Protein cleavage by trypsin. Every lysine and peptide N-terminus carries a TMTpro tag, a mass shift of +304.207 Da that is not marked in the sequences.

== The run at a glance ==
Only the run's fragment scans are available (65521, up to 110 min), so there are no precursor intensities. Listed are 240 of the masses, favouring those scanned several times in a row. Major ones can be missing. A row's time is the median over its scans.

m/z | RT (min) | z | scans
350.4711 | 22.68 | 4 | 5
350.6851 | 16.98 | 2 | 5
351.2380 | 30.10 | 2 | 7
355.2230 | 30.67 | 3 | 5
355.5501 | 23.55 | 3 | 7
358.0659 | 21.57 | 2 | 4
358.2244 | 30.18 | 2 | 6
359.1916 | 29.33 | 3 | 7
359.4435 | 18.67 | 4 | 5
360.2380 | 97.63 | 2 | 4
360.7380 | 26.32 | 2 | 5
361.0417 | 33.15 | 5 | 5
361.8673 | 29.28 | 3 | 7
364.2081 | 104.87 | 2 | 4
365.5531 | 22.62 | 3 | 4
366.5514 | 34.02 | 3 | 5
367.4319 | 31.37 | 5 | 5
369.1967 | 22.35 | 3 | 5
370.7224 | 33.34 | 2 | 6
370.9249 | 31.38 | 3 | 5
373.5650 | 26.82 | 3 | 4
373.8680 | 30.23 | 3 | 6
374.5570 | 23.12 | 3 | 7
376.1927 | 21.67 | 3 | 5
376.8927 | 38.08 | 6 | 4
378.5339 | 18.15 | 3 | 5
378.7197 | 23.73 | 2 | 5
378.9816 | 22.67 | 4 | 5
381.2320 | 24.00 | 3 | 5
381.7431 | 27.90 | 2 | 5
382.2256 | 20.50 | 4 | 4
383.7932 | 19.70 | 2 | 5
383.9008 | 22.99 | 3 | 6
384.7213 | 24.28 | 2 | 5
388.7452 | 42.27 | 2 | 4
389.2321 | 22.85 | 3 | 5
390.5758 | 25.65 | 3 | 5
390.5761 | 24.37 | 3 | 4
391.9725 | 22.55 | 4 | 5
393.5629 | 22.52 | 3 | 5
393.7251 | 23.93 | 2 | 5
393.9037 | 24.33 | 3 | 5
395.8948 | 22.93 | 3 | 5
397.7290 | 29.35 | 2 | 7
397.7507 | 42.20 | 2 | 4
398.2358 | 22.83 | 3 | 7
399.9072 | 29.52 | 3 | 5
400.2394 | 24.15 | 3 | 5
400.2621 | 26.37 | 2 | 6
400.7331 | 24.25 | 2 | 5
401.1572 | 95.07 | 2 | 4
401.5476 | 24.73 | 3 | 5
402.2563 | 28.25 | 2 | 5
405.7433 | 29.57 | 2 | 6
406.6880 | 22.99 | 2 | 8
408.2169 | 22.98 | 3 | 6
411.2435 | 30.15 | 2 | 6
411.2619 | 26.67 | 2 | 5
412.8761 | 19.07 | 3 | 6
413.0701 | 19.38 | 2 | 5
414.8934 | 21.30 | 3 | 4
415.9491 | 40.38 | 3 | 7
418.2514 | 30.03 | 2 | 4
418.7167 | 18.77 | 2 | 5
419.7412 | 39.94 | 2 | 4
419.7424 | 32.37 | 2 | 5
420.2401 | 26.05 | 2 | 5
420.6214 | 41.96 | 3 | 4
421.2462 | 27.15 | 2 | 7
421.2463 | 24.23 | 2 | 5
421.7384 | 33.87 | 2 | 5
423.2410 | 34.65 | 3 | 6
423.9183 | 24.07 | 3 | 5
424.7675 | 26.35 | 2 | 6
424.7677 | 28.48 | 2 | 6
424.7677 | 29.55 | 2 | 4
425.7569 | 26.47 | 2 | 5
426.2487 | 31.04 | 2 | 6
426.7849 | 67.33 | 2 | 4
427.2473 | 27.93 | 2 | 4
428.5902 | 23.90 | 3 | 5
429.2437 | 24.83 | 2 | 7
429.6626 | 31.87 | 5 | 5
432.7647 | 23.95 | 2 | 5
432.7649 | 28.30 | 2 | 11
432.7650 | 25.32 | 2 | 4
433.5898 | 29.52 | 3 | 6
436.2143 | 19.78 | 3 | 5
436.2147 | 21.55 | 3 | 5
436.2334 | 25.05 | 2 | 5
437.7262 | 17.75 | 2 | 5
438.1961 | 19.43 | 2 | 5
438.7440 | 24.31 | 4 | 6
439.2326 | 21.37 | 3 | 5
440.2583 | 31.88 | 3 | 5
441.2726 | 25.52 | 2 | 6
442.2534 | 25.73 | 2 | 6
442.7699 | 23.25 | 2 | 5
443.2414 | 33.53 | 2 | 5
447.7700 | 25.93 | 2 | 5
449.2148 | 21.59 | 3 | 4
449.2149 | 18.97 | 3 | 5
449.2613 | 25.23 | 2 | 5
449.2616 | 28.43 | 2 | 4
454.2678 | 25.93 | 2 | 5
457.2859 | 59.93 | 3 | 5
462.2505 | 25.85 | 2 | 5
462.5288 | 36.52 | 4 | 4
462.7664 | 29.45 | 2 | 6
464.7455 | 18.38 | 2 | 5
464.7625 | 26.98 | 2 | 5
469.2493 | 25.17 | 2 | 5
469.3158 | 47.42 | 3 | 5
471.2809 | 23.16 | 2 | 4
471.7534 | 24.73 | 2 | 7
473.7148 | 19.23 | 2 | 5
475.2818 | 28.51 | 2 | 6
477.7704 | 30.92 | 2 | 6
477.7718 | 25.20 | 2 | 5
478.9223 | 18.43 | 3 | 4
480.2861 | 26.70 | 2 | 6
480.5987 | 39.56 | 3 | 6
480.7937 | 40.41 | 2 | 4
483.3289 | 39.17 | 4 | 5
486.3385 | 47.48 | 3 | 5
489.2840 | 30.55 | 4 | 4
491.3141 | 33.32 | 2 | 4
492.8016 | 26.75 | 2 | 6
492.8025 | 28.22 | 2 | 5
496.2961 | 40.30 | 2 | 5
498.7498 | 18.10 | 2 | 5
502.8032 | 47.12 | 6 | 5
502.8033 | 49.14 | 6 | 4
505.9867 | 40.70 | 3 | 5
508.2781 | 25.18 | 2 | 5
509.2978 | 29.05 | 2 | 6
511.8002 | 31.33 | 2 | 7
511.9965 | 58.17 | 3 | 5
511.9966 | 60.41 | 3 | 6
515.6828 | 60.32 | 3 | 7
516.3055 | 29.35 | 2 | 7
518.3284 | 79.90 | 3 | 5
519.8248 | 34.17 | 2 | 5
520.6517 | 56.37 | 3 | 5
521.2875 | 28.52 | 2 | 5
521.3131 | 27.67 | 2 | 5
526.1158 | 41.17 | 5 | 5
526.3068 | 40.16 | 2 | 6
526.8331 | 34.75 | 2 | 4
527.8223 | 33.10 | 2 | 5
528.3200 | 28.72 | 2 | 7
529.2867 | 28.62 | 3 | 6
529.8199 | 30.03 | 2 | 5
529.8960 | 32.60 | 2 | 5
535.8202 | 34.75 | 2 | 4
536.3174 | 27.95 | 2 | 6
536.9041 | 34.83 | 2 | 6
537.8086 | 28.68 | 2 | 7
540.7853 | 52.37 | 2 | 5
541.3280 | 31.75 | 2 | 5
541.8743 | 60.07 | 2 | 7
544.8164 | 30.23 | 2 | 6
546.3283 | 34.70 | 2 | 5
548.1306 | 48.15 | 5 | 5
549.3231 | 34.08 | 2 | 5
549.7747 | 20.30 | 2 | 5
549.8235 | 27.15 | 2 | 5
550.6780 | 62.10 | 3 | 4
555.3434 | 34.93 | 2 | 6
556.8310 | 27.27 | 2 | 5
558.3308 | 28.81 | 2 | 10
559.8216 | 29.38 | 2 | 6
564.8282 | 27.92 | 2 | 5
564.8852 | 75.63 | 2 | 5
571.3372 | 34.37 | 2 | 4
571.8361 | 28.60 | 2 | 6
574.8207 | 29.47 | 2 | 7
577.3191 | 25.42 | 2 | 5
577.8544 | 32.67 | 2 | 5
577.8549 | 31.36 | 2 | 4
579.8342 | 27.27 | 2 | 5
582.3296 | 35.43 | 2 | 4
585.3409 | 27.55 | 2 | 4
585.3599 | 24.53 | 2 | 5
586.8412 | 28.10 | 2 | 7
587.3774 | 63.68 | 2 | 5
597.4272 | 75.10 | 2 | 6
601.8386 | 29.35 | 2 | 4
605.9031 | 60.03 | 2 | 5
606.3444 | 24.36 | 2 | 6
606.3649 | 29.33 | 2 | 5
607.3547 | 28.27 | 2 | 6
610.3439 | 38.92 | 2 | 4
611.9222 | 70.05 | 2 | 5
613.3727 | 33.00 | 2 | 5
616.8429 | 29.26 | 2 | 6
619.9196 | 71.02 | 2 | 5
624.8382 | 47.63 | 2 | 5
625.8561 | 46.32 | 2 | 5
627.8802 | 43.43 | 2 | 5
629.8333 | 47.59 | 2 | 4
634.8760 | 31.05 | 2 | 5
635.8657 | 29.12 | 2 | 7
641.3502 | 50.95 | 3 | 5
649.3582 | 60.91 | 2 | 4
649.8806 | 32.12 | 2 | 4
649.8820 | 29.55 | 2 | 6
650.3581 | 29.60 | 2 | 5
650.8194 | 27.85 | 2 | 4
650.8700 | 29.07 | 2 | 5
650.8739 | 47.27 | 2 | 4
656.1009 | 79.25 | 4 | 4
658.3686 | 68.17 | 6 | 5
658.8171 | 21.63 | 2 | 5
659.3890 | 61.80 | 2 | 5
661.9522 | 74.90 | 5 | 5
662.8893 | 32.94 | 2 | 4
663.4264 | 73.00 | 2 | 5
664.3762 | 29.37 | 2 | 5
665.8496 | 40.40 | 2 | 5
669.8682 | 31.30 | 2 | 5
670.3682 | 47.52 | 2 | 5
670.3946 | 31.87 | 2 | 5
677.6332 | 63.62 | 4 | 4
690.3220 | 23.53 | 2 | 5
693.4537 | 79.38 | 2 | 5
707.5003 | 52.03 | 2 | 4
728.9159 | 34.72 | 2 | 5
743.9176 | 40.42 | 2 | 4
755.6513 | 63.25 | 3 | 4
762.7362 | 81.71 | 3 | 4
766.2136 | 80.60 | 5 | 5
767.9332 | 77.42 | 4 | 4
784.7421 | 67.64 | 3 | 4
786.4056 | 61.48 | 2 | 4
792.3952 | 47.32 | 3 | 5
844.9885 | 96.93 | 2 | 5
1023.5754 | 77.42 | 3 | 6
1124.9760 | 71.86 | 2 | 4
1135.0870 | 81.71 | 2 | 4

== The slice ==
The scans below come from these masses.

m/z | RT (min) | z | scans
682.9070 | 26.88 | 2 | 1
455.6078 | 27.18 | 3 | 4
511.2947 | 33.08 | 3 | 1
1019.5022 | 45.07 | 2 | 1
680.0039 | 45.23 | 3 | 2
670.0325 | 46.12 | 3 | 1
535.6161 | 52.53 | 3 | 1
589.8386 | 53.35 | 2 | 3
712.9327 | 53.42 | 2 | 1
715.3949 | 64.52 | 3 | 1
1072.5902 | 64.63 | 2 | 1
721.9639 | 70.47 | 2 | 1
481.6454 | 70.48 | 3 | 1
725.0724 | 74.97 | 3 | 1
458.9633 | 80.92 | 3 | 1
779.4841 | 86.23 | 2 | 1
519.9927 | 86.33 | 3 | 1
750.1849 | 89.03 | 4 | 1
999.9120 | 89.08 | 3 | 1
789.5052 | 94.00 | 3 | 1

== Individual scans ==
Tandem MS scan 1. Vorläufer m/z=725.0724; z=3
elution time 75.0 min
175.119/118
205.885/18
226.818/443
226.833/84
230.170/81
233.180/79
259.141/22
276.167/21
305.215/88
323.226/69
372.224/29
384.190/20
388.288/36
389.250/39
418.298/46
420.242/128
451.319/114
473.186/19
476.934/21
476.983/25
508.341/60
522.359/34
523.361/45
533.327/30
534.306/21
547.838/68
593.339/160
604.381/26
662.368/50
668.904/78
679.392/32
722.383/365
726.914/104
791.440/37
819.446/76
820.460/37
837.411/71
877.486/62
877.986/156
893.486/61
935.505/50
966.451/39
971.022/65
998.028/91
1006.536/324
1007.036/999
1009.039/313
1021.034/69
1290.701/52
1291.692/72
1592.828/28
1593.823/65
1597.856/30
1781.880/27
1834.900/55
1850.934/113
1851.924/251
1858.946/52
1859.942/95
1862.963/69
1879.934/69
Peak annotations: 175.12 [y1 +R], 276.17 [y2 +T], 389.25 [y3 +L], 593.34 [y5 +GF], 722.38 [y6 +E], 837.41 [y7 +D], 966.45 [y8 +E], 877.49 [y12++], 420.24 [b1 +D], 533.33 [b2 +L], 662.37 [b3 +E], 547.84 [b4++ +K], 604.38 [b5++ +L], 668.90 [b6++ +E], 819.45 [b9++ +DEG], 259.14 [y2-NH3], 372.22 [y3-NH3], 305.22 [intact tag]
Best match: DLEKLEDEGFLTR
Estimated confidence: high
Other contenders: none found

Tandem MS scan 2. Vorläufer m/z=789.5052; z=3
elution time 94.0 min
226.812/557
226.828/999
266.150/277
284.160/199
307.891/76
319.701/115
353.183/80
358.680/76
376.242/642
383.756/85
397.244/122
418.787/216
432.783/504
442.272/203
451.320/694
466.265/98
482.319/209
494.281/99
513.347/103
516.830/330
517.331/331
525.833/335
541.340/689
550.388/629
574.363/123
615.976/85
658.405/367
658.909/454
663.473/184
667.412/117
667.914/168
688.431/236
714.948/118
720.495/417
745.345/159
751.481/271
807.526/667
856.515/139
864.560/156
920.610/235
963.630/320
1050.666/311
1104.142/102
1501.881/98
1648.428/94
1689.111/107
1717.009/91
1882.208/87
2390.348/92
Peak annotations: 451.32 [y1 +K], 550.39 [y2 +V], 663.47 [y3 +L], 720.50 [y4 +G], 807.53 [y5 +S], 920.61 [y6 +L], 442.27 [b1 +H], 541.34 [b2 +V], 319.70 [b3++ +P], 751.48 [b4 +L], 376.24 [b4++], 864.56 [b5 +I], 432.78 [b5++], 963.63 [b6 +V], 482.32 [b6++], 1050.67 [b7 +S], 525.83 [b7++], 574.36 [b8++ +P], 667.41 [b10++ +VS], 516.83 [b7-H2O++], 658.41 [b10-H2O++], 714.95 [b11-H2O++], 513.35 [a2], 266.15 [internal VSP-H2O], 284.16 [internal VSP], 397.24 [internal IVSP], 517.33 [b7-H2O++ M+1], 658.91 [b10-H2O++ M+1], 667.91 [b10++ M+1]
Best match: HVPLIVSPVSILSGLVK
Estimated confidence: high
Other contenders: none found

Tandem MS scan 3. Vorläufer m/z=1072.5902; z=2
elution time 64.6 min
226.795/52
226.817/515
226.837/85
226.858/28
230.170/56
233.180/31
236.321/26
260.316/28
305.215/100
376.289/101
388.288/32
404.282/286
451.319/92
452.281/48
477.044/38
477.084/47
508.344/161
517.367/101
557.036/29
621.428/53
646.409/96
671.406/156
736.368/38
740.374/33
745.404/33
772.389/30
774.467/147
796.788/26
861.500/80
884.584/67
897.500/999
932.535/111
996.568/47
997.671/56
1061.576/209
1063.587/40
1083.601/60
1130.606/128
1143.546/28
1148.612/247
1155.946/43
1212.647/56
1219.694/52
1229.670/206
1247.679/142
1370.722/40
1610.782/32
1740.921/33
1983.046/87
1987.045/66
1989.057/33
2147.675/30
Peak annotations: 451.32 [y1 +K], 508.34 [y2 +G], 671.41 [y3 +Y], 897.50 [y5 +PE], 996.57 [y6 +V], 1083.60 [y7 +S], 1212.65 [y8 +E], 1370.72 [y10 +SA], 404.28 [b1 +V], 517.37 [b2 +L], 646.41 [b3 +E], 774.47 [b4 +Q], 861.50 [b5 +S], 932.54 [b6 +A], 1061.58 [b7 +E], 1148.61 [b8 +S], 1247.68 [b9 +V], 1610.78 [y12-NH3], 1130.61 [b8-H2O], 1229.67 [b9-H2O], 376.29 [a1], 1063.59 [precursor-H2O++], 305.22 [intact tag]
Best match: VLEQSAESVPEYGK
Estimated confidence: high
Other contenders: none found

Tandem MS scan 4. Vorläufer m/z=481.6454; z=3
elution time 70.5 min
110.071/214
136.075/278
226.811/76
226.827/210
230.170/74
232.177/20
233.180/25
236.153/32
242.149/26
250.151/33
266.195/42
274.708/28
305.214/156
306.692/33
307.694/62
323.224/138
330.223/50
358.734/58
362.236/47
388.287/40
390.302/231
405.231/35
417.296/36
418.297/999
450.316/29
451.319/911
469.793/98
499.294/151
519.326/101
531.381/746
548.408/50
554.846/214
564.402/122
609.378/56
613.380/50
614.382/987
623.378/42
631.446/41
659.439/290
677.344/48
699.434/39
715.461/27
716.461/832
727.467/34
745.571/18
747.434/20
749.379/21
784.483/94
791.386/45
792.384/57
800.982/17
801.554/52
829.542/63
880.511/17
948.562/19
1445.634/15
Peak annotations: 451.32 [y1 +K], 614.38 [y2 +Y], 307.69 [y2++], 727.47 [y3 +I], 784.48 [y4 +G], 418.30 [b1 +I], 531.38 [b2 +I], 659.44 [b3 +Q], 716.46 [b4 +G], 829.54 [b5 +I], 699.43 [b4-NH3], 390.30 [a1], 631.45 [a3], 801.55 [a5], 242.15 [internal IQ], 136.08 [imm Y], 305.21 [intact tag]
Best match: IIQGIYK
Estimated confidence: high
Other contenders: none found

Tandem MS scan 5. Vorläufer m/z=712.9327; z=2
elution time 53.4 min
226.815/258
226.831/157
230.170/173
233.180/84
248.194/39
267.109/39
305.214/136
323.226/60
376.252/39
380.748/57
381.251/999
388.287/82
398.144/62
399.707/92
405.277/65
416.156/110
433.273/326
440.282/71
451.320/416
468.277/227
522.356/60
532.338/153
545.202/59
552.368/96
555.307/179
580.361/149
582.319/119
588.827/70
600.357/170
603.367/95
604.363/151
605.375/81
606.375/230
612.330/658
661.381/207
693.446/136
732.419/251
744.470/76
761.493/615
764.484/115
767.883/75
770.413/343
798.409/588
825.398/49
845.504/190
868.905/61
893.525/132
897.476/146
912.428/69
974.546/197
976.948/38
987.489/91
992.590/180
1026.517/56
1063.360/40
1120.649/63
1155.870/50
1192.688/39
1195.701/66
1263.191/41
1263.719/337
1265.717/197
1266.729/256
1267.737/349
Peak annotations: 451.32 [y1 +K], 580.36 [y2 +E], 693.45 [y3 +L], 764.48 [y4 +A], 893.53 [y5 +E], 992.59 [y6 +V], 433.27 [b1 +Q], 532.34 [b2 +V], 661.38 [b3 +E], 732.42 [b4 +A], 845.50 [b5 +L], 974.55 [b6 +E], 405.28 [a1], 305.21 [intact tag]
Best match: QVEALEK
Estimated confidence: high
Other contenders: none found
Likely also present: YSGWVESSDNDEHYDPGKR, 4+, precursor 713.09. Ions: 555.31 [b2], 612.33 [b3], 761.49 [y4], 798.41 [b4], 897.48 [b5], 1026.52 [b6]

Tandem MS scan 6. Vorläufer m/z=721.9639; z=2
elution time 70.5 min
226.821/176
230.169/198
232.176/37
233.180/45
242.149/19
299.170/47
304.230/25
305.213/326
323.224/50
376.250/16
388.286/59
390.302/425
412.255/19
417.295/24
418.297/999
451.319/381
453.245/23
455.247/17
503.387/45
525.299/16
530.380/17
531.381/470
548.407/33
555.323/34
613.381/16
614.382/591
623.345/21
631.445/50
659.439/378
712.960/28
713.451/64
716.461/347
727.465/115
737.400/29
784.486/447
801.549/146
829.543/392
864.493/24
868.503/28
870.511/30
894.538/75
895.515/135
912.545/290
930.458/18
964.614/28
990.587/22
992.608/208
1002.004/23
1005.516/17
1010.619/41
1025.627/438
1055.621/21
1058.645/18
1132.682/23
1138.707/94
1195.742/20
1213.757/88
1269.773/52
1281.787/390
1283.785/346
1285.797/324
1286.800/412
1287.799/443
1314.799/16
The same neutral mass as scan 4, at another charge and at about the same time. Recurring here: that scan's b2, b3, b4, b5, y1, y2, y3 and y4.
Peak annotations: 451.32 [y1 +K], 614.38 [y2 +Y], 727.47 [y3 +I], 784.49 [y4 +G], 912.55 [y5 +Q], 1025.63 [y6 +I], 418.30 [b1 +I], 531.38 [b2 +I], 659.44 [b3 +Q], 716.46 [b4 +G], 829.54 [b5 +I], 992.61 [b6 +Y], 895.52 [y5-NH3], 390.30 [a1], 503.39 [a2], 631.45 [a3], 801.55 [a5], 964.61 [a6], 712.96 [precursor-H2O++], 713.45 [precursor-NH3++], 242.15 [internal IQ], 299.17 [internal IQG], 412.26 [internal IQGI], 305.21 [intact tag]
Best match: IIQGIYK
Estimated confidence: high
Other contenders: none found

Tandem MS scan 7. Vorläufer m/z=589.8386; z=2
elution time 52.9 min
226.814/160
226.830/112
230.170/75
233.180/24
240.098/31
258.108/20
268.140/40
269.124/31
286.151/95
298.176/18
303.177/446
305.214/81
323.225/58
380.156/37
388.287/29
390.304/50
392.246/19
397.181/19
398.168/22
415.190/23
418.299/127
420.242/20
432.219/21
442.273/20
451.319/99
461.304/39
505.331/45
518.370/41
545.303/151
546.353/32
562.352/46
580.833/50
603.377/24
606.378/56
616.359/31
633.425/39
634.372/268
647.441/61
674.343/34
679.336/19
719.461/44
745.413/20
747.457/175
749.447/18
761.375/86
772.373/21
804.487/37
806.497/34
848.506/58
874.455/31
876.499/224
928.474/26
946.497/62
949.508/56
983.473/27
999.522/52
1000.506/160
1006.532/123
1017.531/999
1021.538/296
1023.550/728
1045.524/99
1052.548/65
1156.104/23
Peak annotations: 303.18 [y2 +QR], 432.22 [y3 +E], 545.30 [y4 +L], 674.34 [y5 +E], 761.38 [y6 +S], 418.30 [b1 +L], 505.33 [b2 +S], 634.37 [b3 +E], 747.46 [b4 +L], 876.50 [b5 +E], 286.15 [y2-NH3], 415.19 [y3-NH3], 616.36 [b3-H2O], 390.30 [a1], 606.38 [a3], 719.46 [a4], 848.51 [a5], 580.83 [precursor-H2O++], 305.21 [intact tag]
Best match: LSELEQR
Estimated confidence: fairly high
Other contenders: none found

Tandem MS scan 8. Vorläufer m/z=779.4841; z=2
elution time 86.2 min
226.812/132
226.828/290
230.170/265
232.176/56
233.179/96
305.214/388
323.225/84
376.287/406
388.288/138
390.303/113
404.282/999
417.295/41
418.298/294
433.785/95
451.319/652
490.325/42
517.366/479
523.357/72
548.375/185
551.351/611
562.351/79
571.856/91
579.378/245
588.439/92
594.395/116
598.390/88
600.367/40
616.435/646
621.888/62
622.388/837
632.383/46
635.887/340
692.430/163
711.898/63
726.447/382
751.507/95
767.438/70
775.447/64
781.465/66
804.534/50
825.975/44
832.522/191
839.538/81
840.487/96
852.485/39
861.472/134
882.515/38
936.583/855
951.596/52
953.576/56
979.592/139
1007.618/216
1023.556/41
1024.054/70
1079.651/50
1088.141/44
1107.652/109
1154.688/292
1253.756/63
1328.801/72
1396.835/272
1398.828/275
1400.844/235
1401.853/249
Peak annotations: 451.32 [y1 +K], 579.38 [y2 +Q], 726.45 [y3 +F], 839.54 [y4 +L], 936.58 [y5 +P], 1007.62 [y6 +A], 1154.69 [y7 +F], 404.28 [b1 +V], 551.35 [b2 +F], 622.39 [b3 +A], 832.52 [b5 +PL], 979.59 [b6 +F], 1107.65 [b7 +Q], 562.35 [y2-NH3], 376.29 [a1], 523.36 [a2], 594.40 [a3], 804.53 [a5], 951.60 [a6], 1079.65 [a7], 305.21 [intact tag]
Best match: VFAPLFQK
Estimated confidence: high
Other contenders: none found

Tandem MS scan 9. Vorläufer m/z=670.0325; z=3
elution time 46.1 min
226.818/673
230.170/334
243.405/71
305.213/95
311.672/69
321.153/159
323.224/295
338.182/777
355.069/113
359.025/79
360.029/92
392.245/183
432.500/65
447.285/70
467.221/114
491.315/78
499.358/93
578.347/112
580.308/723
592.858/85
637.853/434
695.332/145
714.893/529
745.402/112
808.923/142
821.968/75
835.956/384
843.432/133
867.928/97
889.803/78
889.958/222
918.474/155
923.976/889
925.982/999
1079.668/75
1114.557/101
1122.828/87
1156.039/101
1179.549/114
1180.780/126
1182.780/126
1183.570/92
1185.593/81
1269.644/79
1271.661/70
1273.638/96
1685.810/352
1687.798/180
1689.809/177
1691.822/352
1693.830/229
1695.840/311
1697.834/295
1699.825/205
Peak annotations: 338.18 [y2 +YR], 467.22 [y3 +E], 580.31 [y4 +I], 695.33 [y5 +D], 808.92 [y11++], 392.25 [b1 +S], 491.32 [b2 +V], 578.35 [b3 +S], 592.86 [b6++ +SSK], 714.89 [b8++ +ED], 835.96 [b10++ +IE], 321.15 [y2-NH3], 305.21 [intact tag]
Best match: SVSSSKEDIEYR
Estimated confidence: high
Other contenders: none found

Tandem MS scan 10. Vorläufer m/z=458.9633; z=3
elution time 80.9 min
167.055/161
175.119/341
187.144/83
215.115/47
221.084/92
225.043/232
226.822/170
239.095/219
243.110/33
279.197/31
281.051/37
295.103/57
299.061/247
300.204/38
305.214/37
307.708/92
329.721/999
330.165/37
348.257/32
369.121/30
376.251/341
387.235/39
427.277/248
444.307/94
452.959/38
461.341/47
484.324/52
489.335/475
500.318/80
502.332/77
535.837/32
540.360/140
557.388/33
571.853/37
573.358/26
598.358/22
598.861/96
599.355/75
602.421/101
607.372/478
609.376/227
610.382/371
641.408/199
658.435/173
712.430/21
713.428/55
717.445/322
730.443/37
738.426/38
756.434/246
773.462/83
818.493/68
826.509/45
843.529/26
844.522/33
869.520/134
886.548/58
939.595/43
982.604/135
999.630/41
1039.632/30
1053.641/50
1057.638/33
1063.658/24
Peak annotations: 175.12 [y1 +R], 444.31 [y3 +LR], 557.39 [y4 +L], 279.20 [y4++], 658.44 [y5 +T], 329.72 [y5++], 773.46 [y6 +D], 387.24 [y6++], 886.55 [y7 +L], 999.63 [y8 +L], 500.32 [y8++], 376.25 [b1 +A], 489.34 [b2 +L], 602.42 [b3 +L], 717.45 [b4 +D], 818.49 [b5 +T], 427.28 [y3-NH3], 540.36 [y4-NH3], 641.41 [y5-NH3], 756.43 [y6-NH3], 869.52 [y7-NH3], 982.60 [y8-NH3], 348.26 [a1], 461.34 [a2], 452.96 [precursor-H2O+++], 330.17 [internal LDT], 484.32 [internal TLLR], 305.21 [intact tag]
Best match: ALLDTLLRR
Estimated confidence: high
Other contenders: none found

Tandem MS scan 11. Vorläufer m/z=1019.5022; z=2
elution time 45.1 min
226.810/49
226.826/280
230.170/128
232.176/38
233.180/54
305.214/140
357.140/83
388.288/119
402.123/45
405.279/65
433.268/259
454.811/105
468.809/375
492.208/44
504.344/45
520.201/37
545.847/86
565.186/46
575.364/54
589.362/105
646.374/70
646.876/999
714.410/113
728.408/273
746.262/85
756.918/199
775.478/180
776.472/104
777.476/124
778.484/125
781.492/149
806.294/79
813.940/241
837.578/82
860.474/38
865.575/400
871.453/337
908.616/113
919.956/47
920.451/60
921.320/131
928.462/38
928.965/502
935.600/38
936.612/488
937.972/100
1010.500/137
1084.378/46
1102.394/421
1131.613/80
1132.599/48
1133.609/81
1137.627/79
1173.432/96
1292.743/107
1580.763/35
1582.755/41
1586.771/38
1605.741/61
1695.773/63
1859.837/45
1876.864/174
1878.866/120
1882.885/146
Peak annotations: 746.26 [y6], 1102.39 [y10], 1173.43 [y11 +A], 1605.74 [y12 +K], 433.27 [b1 +Q], 865.58 [b2 +K], 936.61 [b3 +A], 589.36 [b6++ +PGS], 1292.74 [b7 +D], 646.88 [b7++], 728.41 [b8++ +Y], 756.92 [b9++ +G], 813.94 [b10++ +N], 871.45 [b11++ +D], 928.97 [b12++ +D], 565.19 [y5-H2O], 1084.38 [y10-H2O], 919.96 [b12-H2O++], 920.45 [b12-NH3++], 405.28 [a1], 837.58 [a2], 908.62 [a3], 1010.50 [precursor-H2O++], 357.14 [internal PGSD], 402.12 [internal GNDD], 504.34 [internal KA], 520.20 [internal PGSDY], 305.21 [intact tag]
Best match: QKAPGSDYGNDDY
Estimated confidence: high
Other contenders: none found

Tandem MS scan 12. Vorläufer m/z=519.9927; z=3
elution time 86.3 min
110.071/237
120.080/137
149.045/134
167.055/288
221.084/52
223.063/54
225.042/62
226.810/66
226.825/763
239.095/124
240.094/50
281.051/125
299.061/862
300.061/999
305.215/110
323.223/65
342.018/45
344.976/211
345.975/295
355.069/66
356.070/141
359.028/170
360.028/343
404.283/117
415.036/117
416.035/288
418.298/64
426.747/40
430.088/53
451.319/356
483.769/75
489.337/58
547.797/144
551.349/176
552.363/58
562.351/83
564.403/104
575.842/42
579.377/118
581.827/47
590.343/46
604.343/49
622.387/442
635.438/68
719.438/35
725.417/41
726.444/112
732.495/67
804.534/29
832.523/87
Same neutral mass as scan 8, in a different charge state and at about the same time. Recurring here: scan 8's b1, b2, b3, b5, y1, y2 and y3.
Peak annotations: 451.32 [y1 +K], 579.38 [y2 +Q], 726.44 [y3 +F], 404.28 [b1 +V], 551.35 [b2 +F], 622.39 [b3 +A], 719.44 [b4 +P], 832.52 [b5 +L], 562.35 [y2-NH3], 120.08 [imm F], 305.22 [intact tag]
Best match: VFAPLFQK
Estimated confidence: high
Other contenders: none found

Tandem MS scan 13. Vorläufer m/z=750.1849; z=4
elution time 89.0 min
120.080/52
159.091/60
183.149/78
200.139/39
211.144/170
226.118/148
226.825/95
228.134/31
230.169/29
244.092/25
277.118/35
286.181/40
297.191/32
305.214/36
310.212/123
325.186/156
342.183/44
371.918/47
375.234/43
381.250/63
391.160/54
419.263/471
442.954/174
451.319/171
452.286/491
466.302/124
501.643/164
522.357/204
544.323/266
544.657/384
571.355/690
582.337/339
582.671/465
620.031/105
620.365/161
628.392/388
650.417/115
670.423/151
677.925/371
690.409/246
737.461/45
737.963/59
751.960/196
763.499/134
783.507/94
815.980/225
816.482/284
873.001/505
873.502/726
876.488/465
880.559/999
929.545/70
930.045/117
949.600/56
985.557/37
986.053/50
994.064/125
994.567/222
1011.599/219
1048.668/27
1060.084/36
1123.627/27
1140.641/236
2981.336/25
Peak annotations: 375.23 [y3 +LSR], 571.36 [y5 +PV], 286.18 [y5++], 670.42 [y6 +V], 783.51 [y7 +L], 880.56 [y8 +P], 1011.60 [y9 +M], 1140.64 [y10 +E], 466.30 [b3++ +HKG], 381.25 [b5+++ +PL], 628.39 [b6++ +N], 419.26 [b6+++], 677.93 [b7++ +V], 452.29 [b7+++], 815.98 [b9++ +FE], 544.32 [b9+++], 873.00 [b10++ +N], 582.34 [b10+++], 929.55 [b11++ +I], 620.03 [b11+++], 994.06 [b12++ +E], 994.57 [y9-NH3], 183.15 [internal PL-CO], 200.14 [internal LN-CO], 211.14 [internal PL], 228.13 [internal LN], 244.09 [internal EN], 277.12 [internal FE], 310.21 [internal PLV], 325.19 [internal PLN], 342.18 [internal MPL], 391.16 [internal FEN], 120.08 [imm F], 305.21 [intact tag], 544.66 [b9+++ M+1], 582.67 [b10+++ M+1], 620.37 [b11+++ M+1], 816.48 [b9++ M+1], 873.50 [b10++ M+1], 930.05 [b11++ M+1]
Best match: HKGPLNVFENIEMPLVPVLSR
Estimated confidence: high
Other contenders: none found
Likely also present: GNTLWPQVVSVLQAK, 3+, precursor 750.11. Ions: 451.32 [y1], 522.36 [y2], 650.42 [y3], 690.41 [b4], 763.50 [y4], 876.49 [b5], 949.60 [y6], 1048.67 [y7]

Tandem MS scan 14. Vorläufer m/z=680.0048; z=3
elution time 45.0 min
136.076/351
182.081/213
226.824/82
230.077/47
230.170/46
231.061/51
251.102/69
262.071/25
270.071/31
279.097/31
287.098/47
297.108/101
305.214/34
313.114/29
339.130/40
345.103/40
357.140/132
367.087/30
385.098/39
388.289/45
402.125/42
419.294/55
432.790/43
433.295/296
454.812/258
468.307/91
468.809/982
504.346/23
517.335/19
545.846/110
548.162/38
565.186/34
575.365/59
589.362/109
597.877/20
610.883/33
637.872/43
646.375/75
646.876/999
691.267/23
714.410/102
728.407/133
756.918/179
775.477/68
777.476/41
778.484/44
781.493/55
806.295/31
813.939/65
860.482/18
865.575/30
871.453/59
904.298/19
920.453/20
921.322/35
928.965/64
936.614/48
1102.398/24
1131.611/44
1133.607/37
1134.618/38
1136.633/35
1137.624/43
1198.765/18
Same neutral mass as scan 11, in a different charge state and at about the same time. The peaks in common include that scan's b6++, b7++, b8++, b9++, b10++, b11++, b12++ and y10.
Peak annotations: 182.08 [y1 +Y], 297.11 [y2 +D], 1102.40 [y10], 865.58 [b2 +QK], 433.30 [b2++], 936.61 [b3 +A], 468.81 [b3++], 517.34 [b4++ +P], 545.85 [b5++ +G], 589.36 [b6++ +S], 646.88 [b7++ +D], 728.41 [b8++ +Y], 756.92 [b9++ +G], 813.94 [b10++ +N], 871.45 [b11++ +D], 928.97 [b12++ +D], 279.10 [y2-H2O], 565.19 [y5-H2O], 637.87 [b7-H2O++], 920.45 [b12-NH3++], 230.08 [internal ND], 231.06 [internal DD], 287.10 [internal GND], 345.10 [internal NDD], 357.14 [internal PGSD], 402.13 [internal GNDD], 504.35 [internal KA], 136.08 [imm Y], 305.21 [intact tag]
Best match: QKAPGSDYGNDDY
Estimated confidence: high
Other contenders: none found

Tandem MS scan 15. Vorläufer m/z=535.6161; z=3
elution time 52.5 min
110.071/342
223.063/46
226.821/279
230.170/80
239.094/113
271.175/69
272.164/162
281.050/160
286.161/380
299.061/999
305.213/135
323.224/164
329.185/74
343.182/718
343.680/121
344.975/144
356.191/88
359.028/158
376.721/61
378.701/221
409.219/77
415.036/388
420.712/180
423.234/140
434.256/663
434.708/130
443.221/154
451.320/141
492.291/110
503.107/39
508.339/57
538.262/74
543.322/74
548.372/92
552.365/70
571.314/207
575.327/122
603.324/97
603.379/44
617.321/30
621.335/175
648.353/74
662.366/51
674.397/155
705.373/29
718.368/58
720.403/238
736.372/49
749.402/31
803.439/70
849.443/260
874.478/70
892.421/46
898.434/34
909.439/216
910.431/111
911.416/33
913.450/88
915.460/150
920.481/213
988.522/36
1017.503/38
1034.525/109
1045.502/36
Peak annotations: 492.29 [y4], 621.34 [y5 +T(fo)], 720.40 [y6 +V], 849.44 [y7 +E], 920.48 [y8 +A], 1034.53 [y9 +N], 434.26 [b1 +E], 571.31 [b2 +H], 286.16 [b2++], 343.18 [b3++ +N], 378.70 [b4++ +A], 443.22 [b5++ +E], 271.18 [y2-NH3], 603.32 [y5-H2O], 1017.50 [y9-NH3], 434.71 [b5-NH3++], 543.32 [a2], 110.07 [imm H], 305.21 [intact tag]
Best match: EHNAEVT(fo)GFIR
Estimated confidence: fairly high
Other contenders: none found

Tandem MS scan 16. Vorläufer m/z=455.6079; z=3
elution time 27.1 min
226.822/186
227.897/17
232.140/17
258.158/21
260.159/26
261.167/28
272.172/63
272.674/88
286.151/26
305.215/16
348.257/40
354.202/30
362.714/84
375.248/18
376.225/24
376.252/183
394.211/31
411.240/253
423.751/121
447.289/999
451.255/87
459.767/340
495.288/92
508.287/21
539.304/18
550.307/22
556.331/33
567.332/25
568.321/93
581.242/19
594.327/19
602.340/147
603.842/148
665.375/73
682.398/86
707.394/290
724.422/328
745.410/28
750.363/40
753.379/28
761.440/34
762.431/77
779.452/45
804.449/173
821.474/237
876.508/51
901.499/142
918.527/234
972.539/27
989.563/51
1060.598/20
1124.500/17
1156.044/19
Peak annotations: 272.17 [y2 +PR], 556.33 [y4 +QR], 724.42 [y6 +PA], 362.71 [y6++], 821.47 [y7 +P], 411.24 [y7++], 918.53 [y8 +P], 459.77 [y8++], 989.56 [y9 +A], 495.29 [y9++], 376.25 [b1 +A], 447.29 [b2 +A], 539.30 [y4-NH3], 707.39 [y6-NH3], 354.20 [y6-NH3++], 804.45 [y7-NH3], 901.50 [y8-NH3], 451.26 [y8-NH3++], 972.54 [y9-NH3], 348.26 [a1], 394.21 [internal PPAQ], 550.31 [internal PPAQR], 305.22 [intact tag]
Best match: AAPPPAQRPR
Estimated confidence: high
Other contenders: none found

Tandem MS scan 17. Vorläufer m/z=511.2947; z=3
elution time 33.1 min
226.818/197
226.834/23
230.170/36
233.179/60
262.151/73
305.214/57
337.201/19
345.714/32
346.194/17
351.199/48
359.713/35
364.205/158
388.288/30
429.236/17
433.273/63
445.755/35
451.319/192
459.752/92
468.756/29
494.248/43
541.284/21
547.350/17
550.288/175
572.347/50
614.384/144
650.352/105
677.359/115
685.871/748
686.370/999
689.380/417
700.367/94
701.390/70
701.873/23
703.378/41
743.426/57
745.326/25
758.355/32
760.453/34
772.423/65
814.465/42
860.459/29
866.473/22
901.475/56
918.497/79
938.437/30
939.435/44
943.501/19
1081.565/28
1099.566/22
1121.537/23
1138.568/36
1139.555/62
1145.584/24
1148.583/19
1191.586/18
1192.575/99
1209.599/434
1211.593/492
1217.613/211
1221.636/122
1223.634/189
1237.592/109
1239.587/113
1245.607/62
Peak annotations: 451.32 [y1 +K], 614.38 [y2 +Y], 743.43 [y3 +E], 814.47 [y4 +A], 943.50 [y5 +E], 433.27 [b1 +Q], 359.71 [b3++ +RE], 918.50 [b5 +AE], 459.75 [b5++], 1081.57 [b6 +Y], 541.28 [b6++], 572.35 [b2-NH3], 701.39 [b3-NH3], 351.20 [b3-NH3++], 772.42 [b4-NH3], 901.48 [b5-NH3], 305.21 [intact tag]
Best match: QREAEYK
Estimated confidence: high
Other contenders: none found

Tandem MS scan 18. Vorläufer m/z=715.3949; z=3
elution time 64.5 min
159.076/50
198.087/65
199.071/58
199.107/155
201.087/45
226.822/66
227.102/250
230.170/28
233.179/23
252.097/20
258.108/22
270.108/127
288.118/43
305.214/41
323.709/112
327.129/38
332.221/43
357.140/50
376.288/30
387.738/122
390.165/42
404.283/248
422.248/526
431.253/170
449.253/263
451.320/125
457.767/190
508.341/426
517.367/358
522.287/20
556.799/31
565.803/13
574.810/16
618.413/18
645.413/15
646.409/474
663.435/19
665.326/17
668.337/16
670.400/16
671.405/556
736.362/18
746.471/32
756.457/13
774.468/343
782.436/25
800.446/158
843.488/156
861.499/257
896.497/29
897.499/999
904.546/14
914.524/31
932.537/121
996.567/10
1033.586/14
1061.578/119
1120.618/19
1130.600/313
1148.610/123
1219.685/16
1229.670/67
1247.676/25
The same neutral mass as scan 3, in a different charge state and at about the same time. The peaks in common include scan 3's b7, b8, b9, y1, y2, y3, y5 and y6.
Peak annotations: 451.32 [y1 +K], 508.34 [y2 +G], 671.41 [y3 +Y], 800.45 [y4 +E], 897.50 [y5 +P], 449.25 [y5++], 996.57 [y6 +V], 404.28 [b1 +V], 517.37 [b2 +L], 646.41 [b3 +E], 774.47 [b4 +Q], 861.50 [b5 +S], 932.54 [b6 +A], 1061.58 [b7 +E], 1148.61 [b8 +S], 1247.68 [b9 +V], 782.44 [y4-H2O], 756.46 [b4-H2O], 843.49 [b5-H2O], 914.52 [b6-H2O], 1130.60 [b8-H2O], 1229.67 [b9-H2O], 376.29 [a1], 618.41 [a3], 746.47 [a4], 904.55 [a6], 1033.59 [a7], 1120.62 [a8], 1219.69 [a9], 159.08 [internal SA], 199.11 [internal PE-CO], 201.09 [internal AE], 227.10 [internal PE], 258.11 [internal EQ], 270.11 [internal SAE-H2O], 288.12 [internal SAE], 390.17 [internal PEY], 305.21 [intact tag]
Best match: VLEQSAESVPEYGK
Estimated confidence: high
Other contenders: none found

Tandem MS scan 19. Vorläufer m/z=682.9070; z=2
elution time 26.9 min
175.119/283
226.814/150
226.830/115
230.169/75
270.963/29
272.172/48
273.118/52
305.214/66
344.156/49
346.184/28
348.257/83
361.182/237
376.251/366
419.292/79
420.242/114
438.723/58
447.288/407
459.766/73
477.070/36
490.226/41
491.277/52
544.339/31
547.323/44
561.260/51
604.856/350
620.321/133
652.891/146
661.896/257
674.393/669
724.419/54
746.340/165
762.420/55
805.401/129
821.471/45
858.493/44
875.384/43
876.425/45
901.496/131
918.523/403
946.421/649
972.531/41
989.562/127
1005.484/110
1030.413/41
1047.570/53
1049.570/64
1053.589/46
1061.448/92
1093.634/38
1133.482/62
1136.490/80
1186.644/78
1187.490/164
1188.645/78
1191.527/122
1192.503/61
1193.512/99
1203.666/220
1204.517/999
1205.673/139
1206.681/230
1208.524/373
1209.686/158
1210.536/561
Same neutral mass as scan 16, at another charge and at about the same time. Recurring here: scan 16's b1, b2, y2, y6, y7, y8, y8++ and y9.
Peak annotations: 175.12 [y1 +R], 272.17 [y2 +P], 724.42 [y6], 821.47 [y7 +P], 918.52 [y8 +P], 459.77 [y8++], 989.56 [y9 +A], 376.25 [b1 +A], 447.29 [b2 +A], 544.34 [b3 +P], 1093.63 [b8], 547.32 [b8++], 901.50 [y8-NH3], 972.53 [y9-NH3], 348.26 [a1], 419.29 [a2], 674.39 [precursor-NH3++], 305.21 [intact tag]
Best match: AAPPPAQRPR
Estimated confidence: high
Other contenders: none found

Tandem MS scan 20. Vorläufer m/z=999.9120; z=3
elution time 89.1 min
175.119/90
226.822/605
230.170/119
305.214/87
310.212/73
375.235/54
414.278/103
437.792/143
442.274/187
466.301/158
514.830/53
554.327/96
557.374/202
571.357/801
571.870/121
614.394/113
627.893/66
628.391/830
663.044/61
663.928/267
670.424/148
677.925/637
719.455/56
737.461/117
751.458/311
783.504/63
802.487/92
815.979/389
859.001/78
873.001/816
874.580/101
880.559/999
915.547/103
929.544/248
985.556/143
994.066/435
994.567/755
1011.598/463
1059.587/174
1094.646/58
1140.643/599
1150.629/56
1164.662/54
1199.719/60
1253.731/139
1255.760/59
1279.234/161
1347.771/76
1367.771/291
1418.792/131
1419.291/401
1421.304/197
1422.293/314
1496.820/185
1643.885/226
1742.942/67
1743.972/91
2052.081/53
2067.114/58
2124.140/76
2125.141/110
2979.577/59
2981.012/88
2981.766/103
Same neutral mass as scan 13, at another charge and at about the same time. Recurring here: that scan's b12++, y3, y5, y6, y7, y8, y9 and y10.
Peak annotations: 175.12 [y1 +R], 375.24 [y3 +LS], 571.36 [y5 +PV], 670.42 [y6 +V], 783.50 [y7 +L], 880.56 [y8 +P], 1011.60 [y9 +M], 1140.64 [y10 +E], 1253.73 [y11 +I], 1367.77 [y12 +N], 1496.82 [y13 +E], 1643.89 [y14 +F], 1742.94 [y15 +V], 2067.11 [y18 +PLN], 2124.14 [y19 +G], 442.27 [b1 +H], 874.58 [b2 +K], 437.79 [b2++], 466.30 [b3++ +G], 514.83 [b4++ +P], 1255.76 [b6 +LN], 628.39 [b6++], 677.93 [b7++ +V], 751.46 [b8++ +F], 815.98 [b9++ +E], 873.00 [b10++ +N], 929.54 [b11++ +I], 994.07 [b12++ +E], 1059.59 [b13++ +M], 1164.66 [b15++ +PL], 554.33 [y5-NH3], 994.57 [y9-NH3], 414.28 [a1], 310.21 [internal PLV], 305.21 [intact tag], 2125.14 [y19 M+1]
Best match: HKGPLNVFENIEMPLVPVLSR
Estimated confidence: high
Other contenders: none found

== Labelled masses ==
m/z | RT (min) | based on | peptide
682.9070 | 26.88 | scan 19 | AAPPPAQRPR
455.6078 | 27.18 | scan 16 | AAPPPAQRPR
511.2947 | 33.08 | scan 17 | QREAEYK
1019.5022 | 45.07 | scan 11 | QKAPGSDYGNDDY
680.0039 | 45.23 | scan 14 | QKAPGSDYGNDDY
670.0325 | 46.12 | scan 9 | SVSSSKEDIEYR
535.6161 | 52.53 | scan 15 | EHNAEVT(fo)GFIR
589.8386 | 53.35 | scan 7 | LSELEQR
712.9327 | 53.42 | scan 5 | QVEALEK
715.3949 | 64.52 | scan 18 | VLEQSAESVPEYGK
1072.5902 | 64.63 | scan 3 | VLEQSAESVPEYGK
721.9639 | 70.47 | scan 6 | IIQGIYK
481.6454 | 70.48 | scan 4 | IIQGIYK
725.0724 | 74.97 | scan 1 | DLEKLEDEGFLTR
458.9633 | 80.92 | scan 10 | ALLDTLLRR
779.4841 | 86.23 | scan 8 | VFAPLFQK
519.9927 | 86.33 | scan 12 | VFAPLFQK
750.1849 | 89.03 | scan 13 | HKGPLNVFENIEMPLVPVLSR
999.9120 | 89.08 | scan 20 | HKGPLNVFENIEMPLVPVLSR
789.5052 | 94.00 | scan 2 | HVPLIVSPVSILSGLVK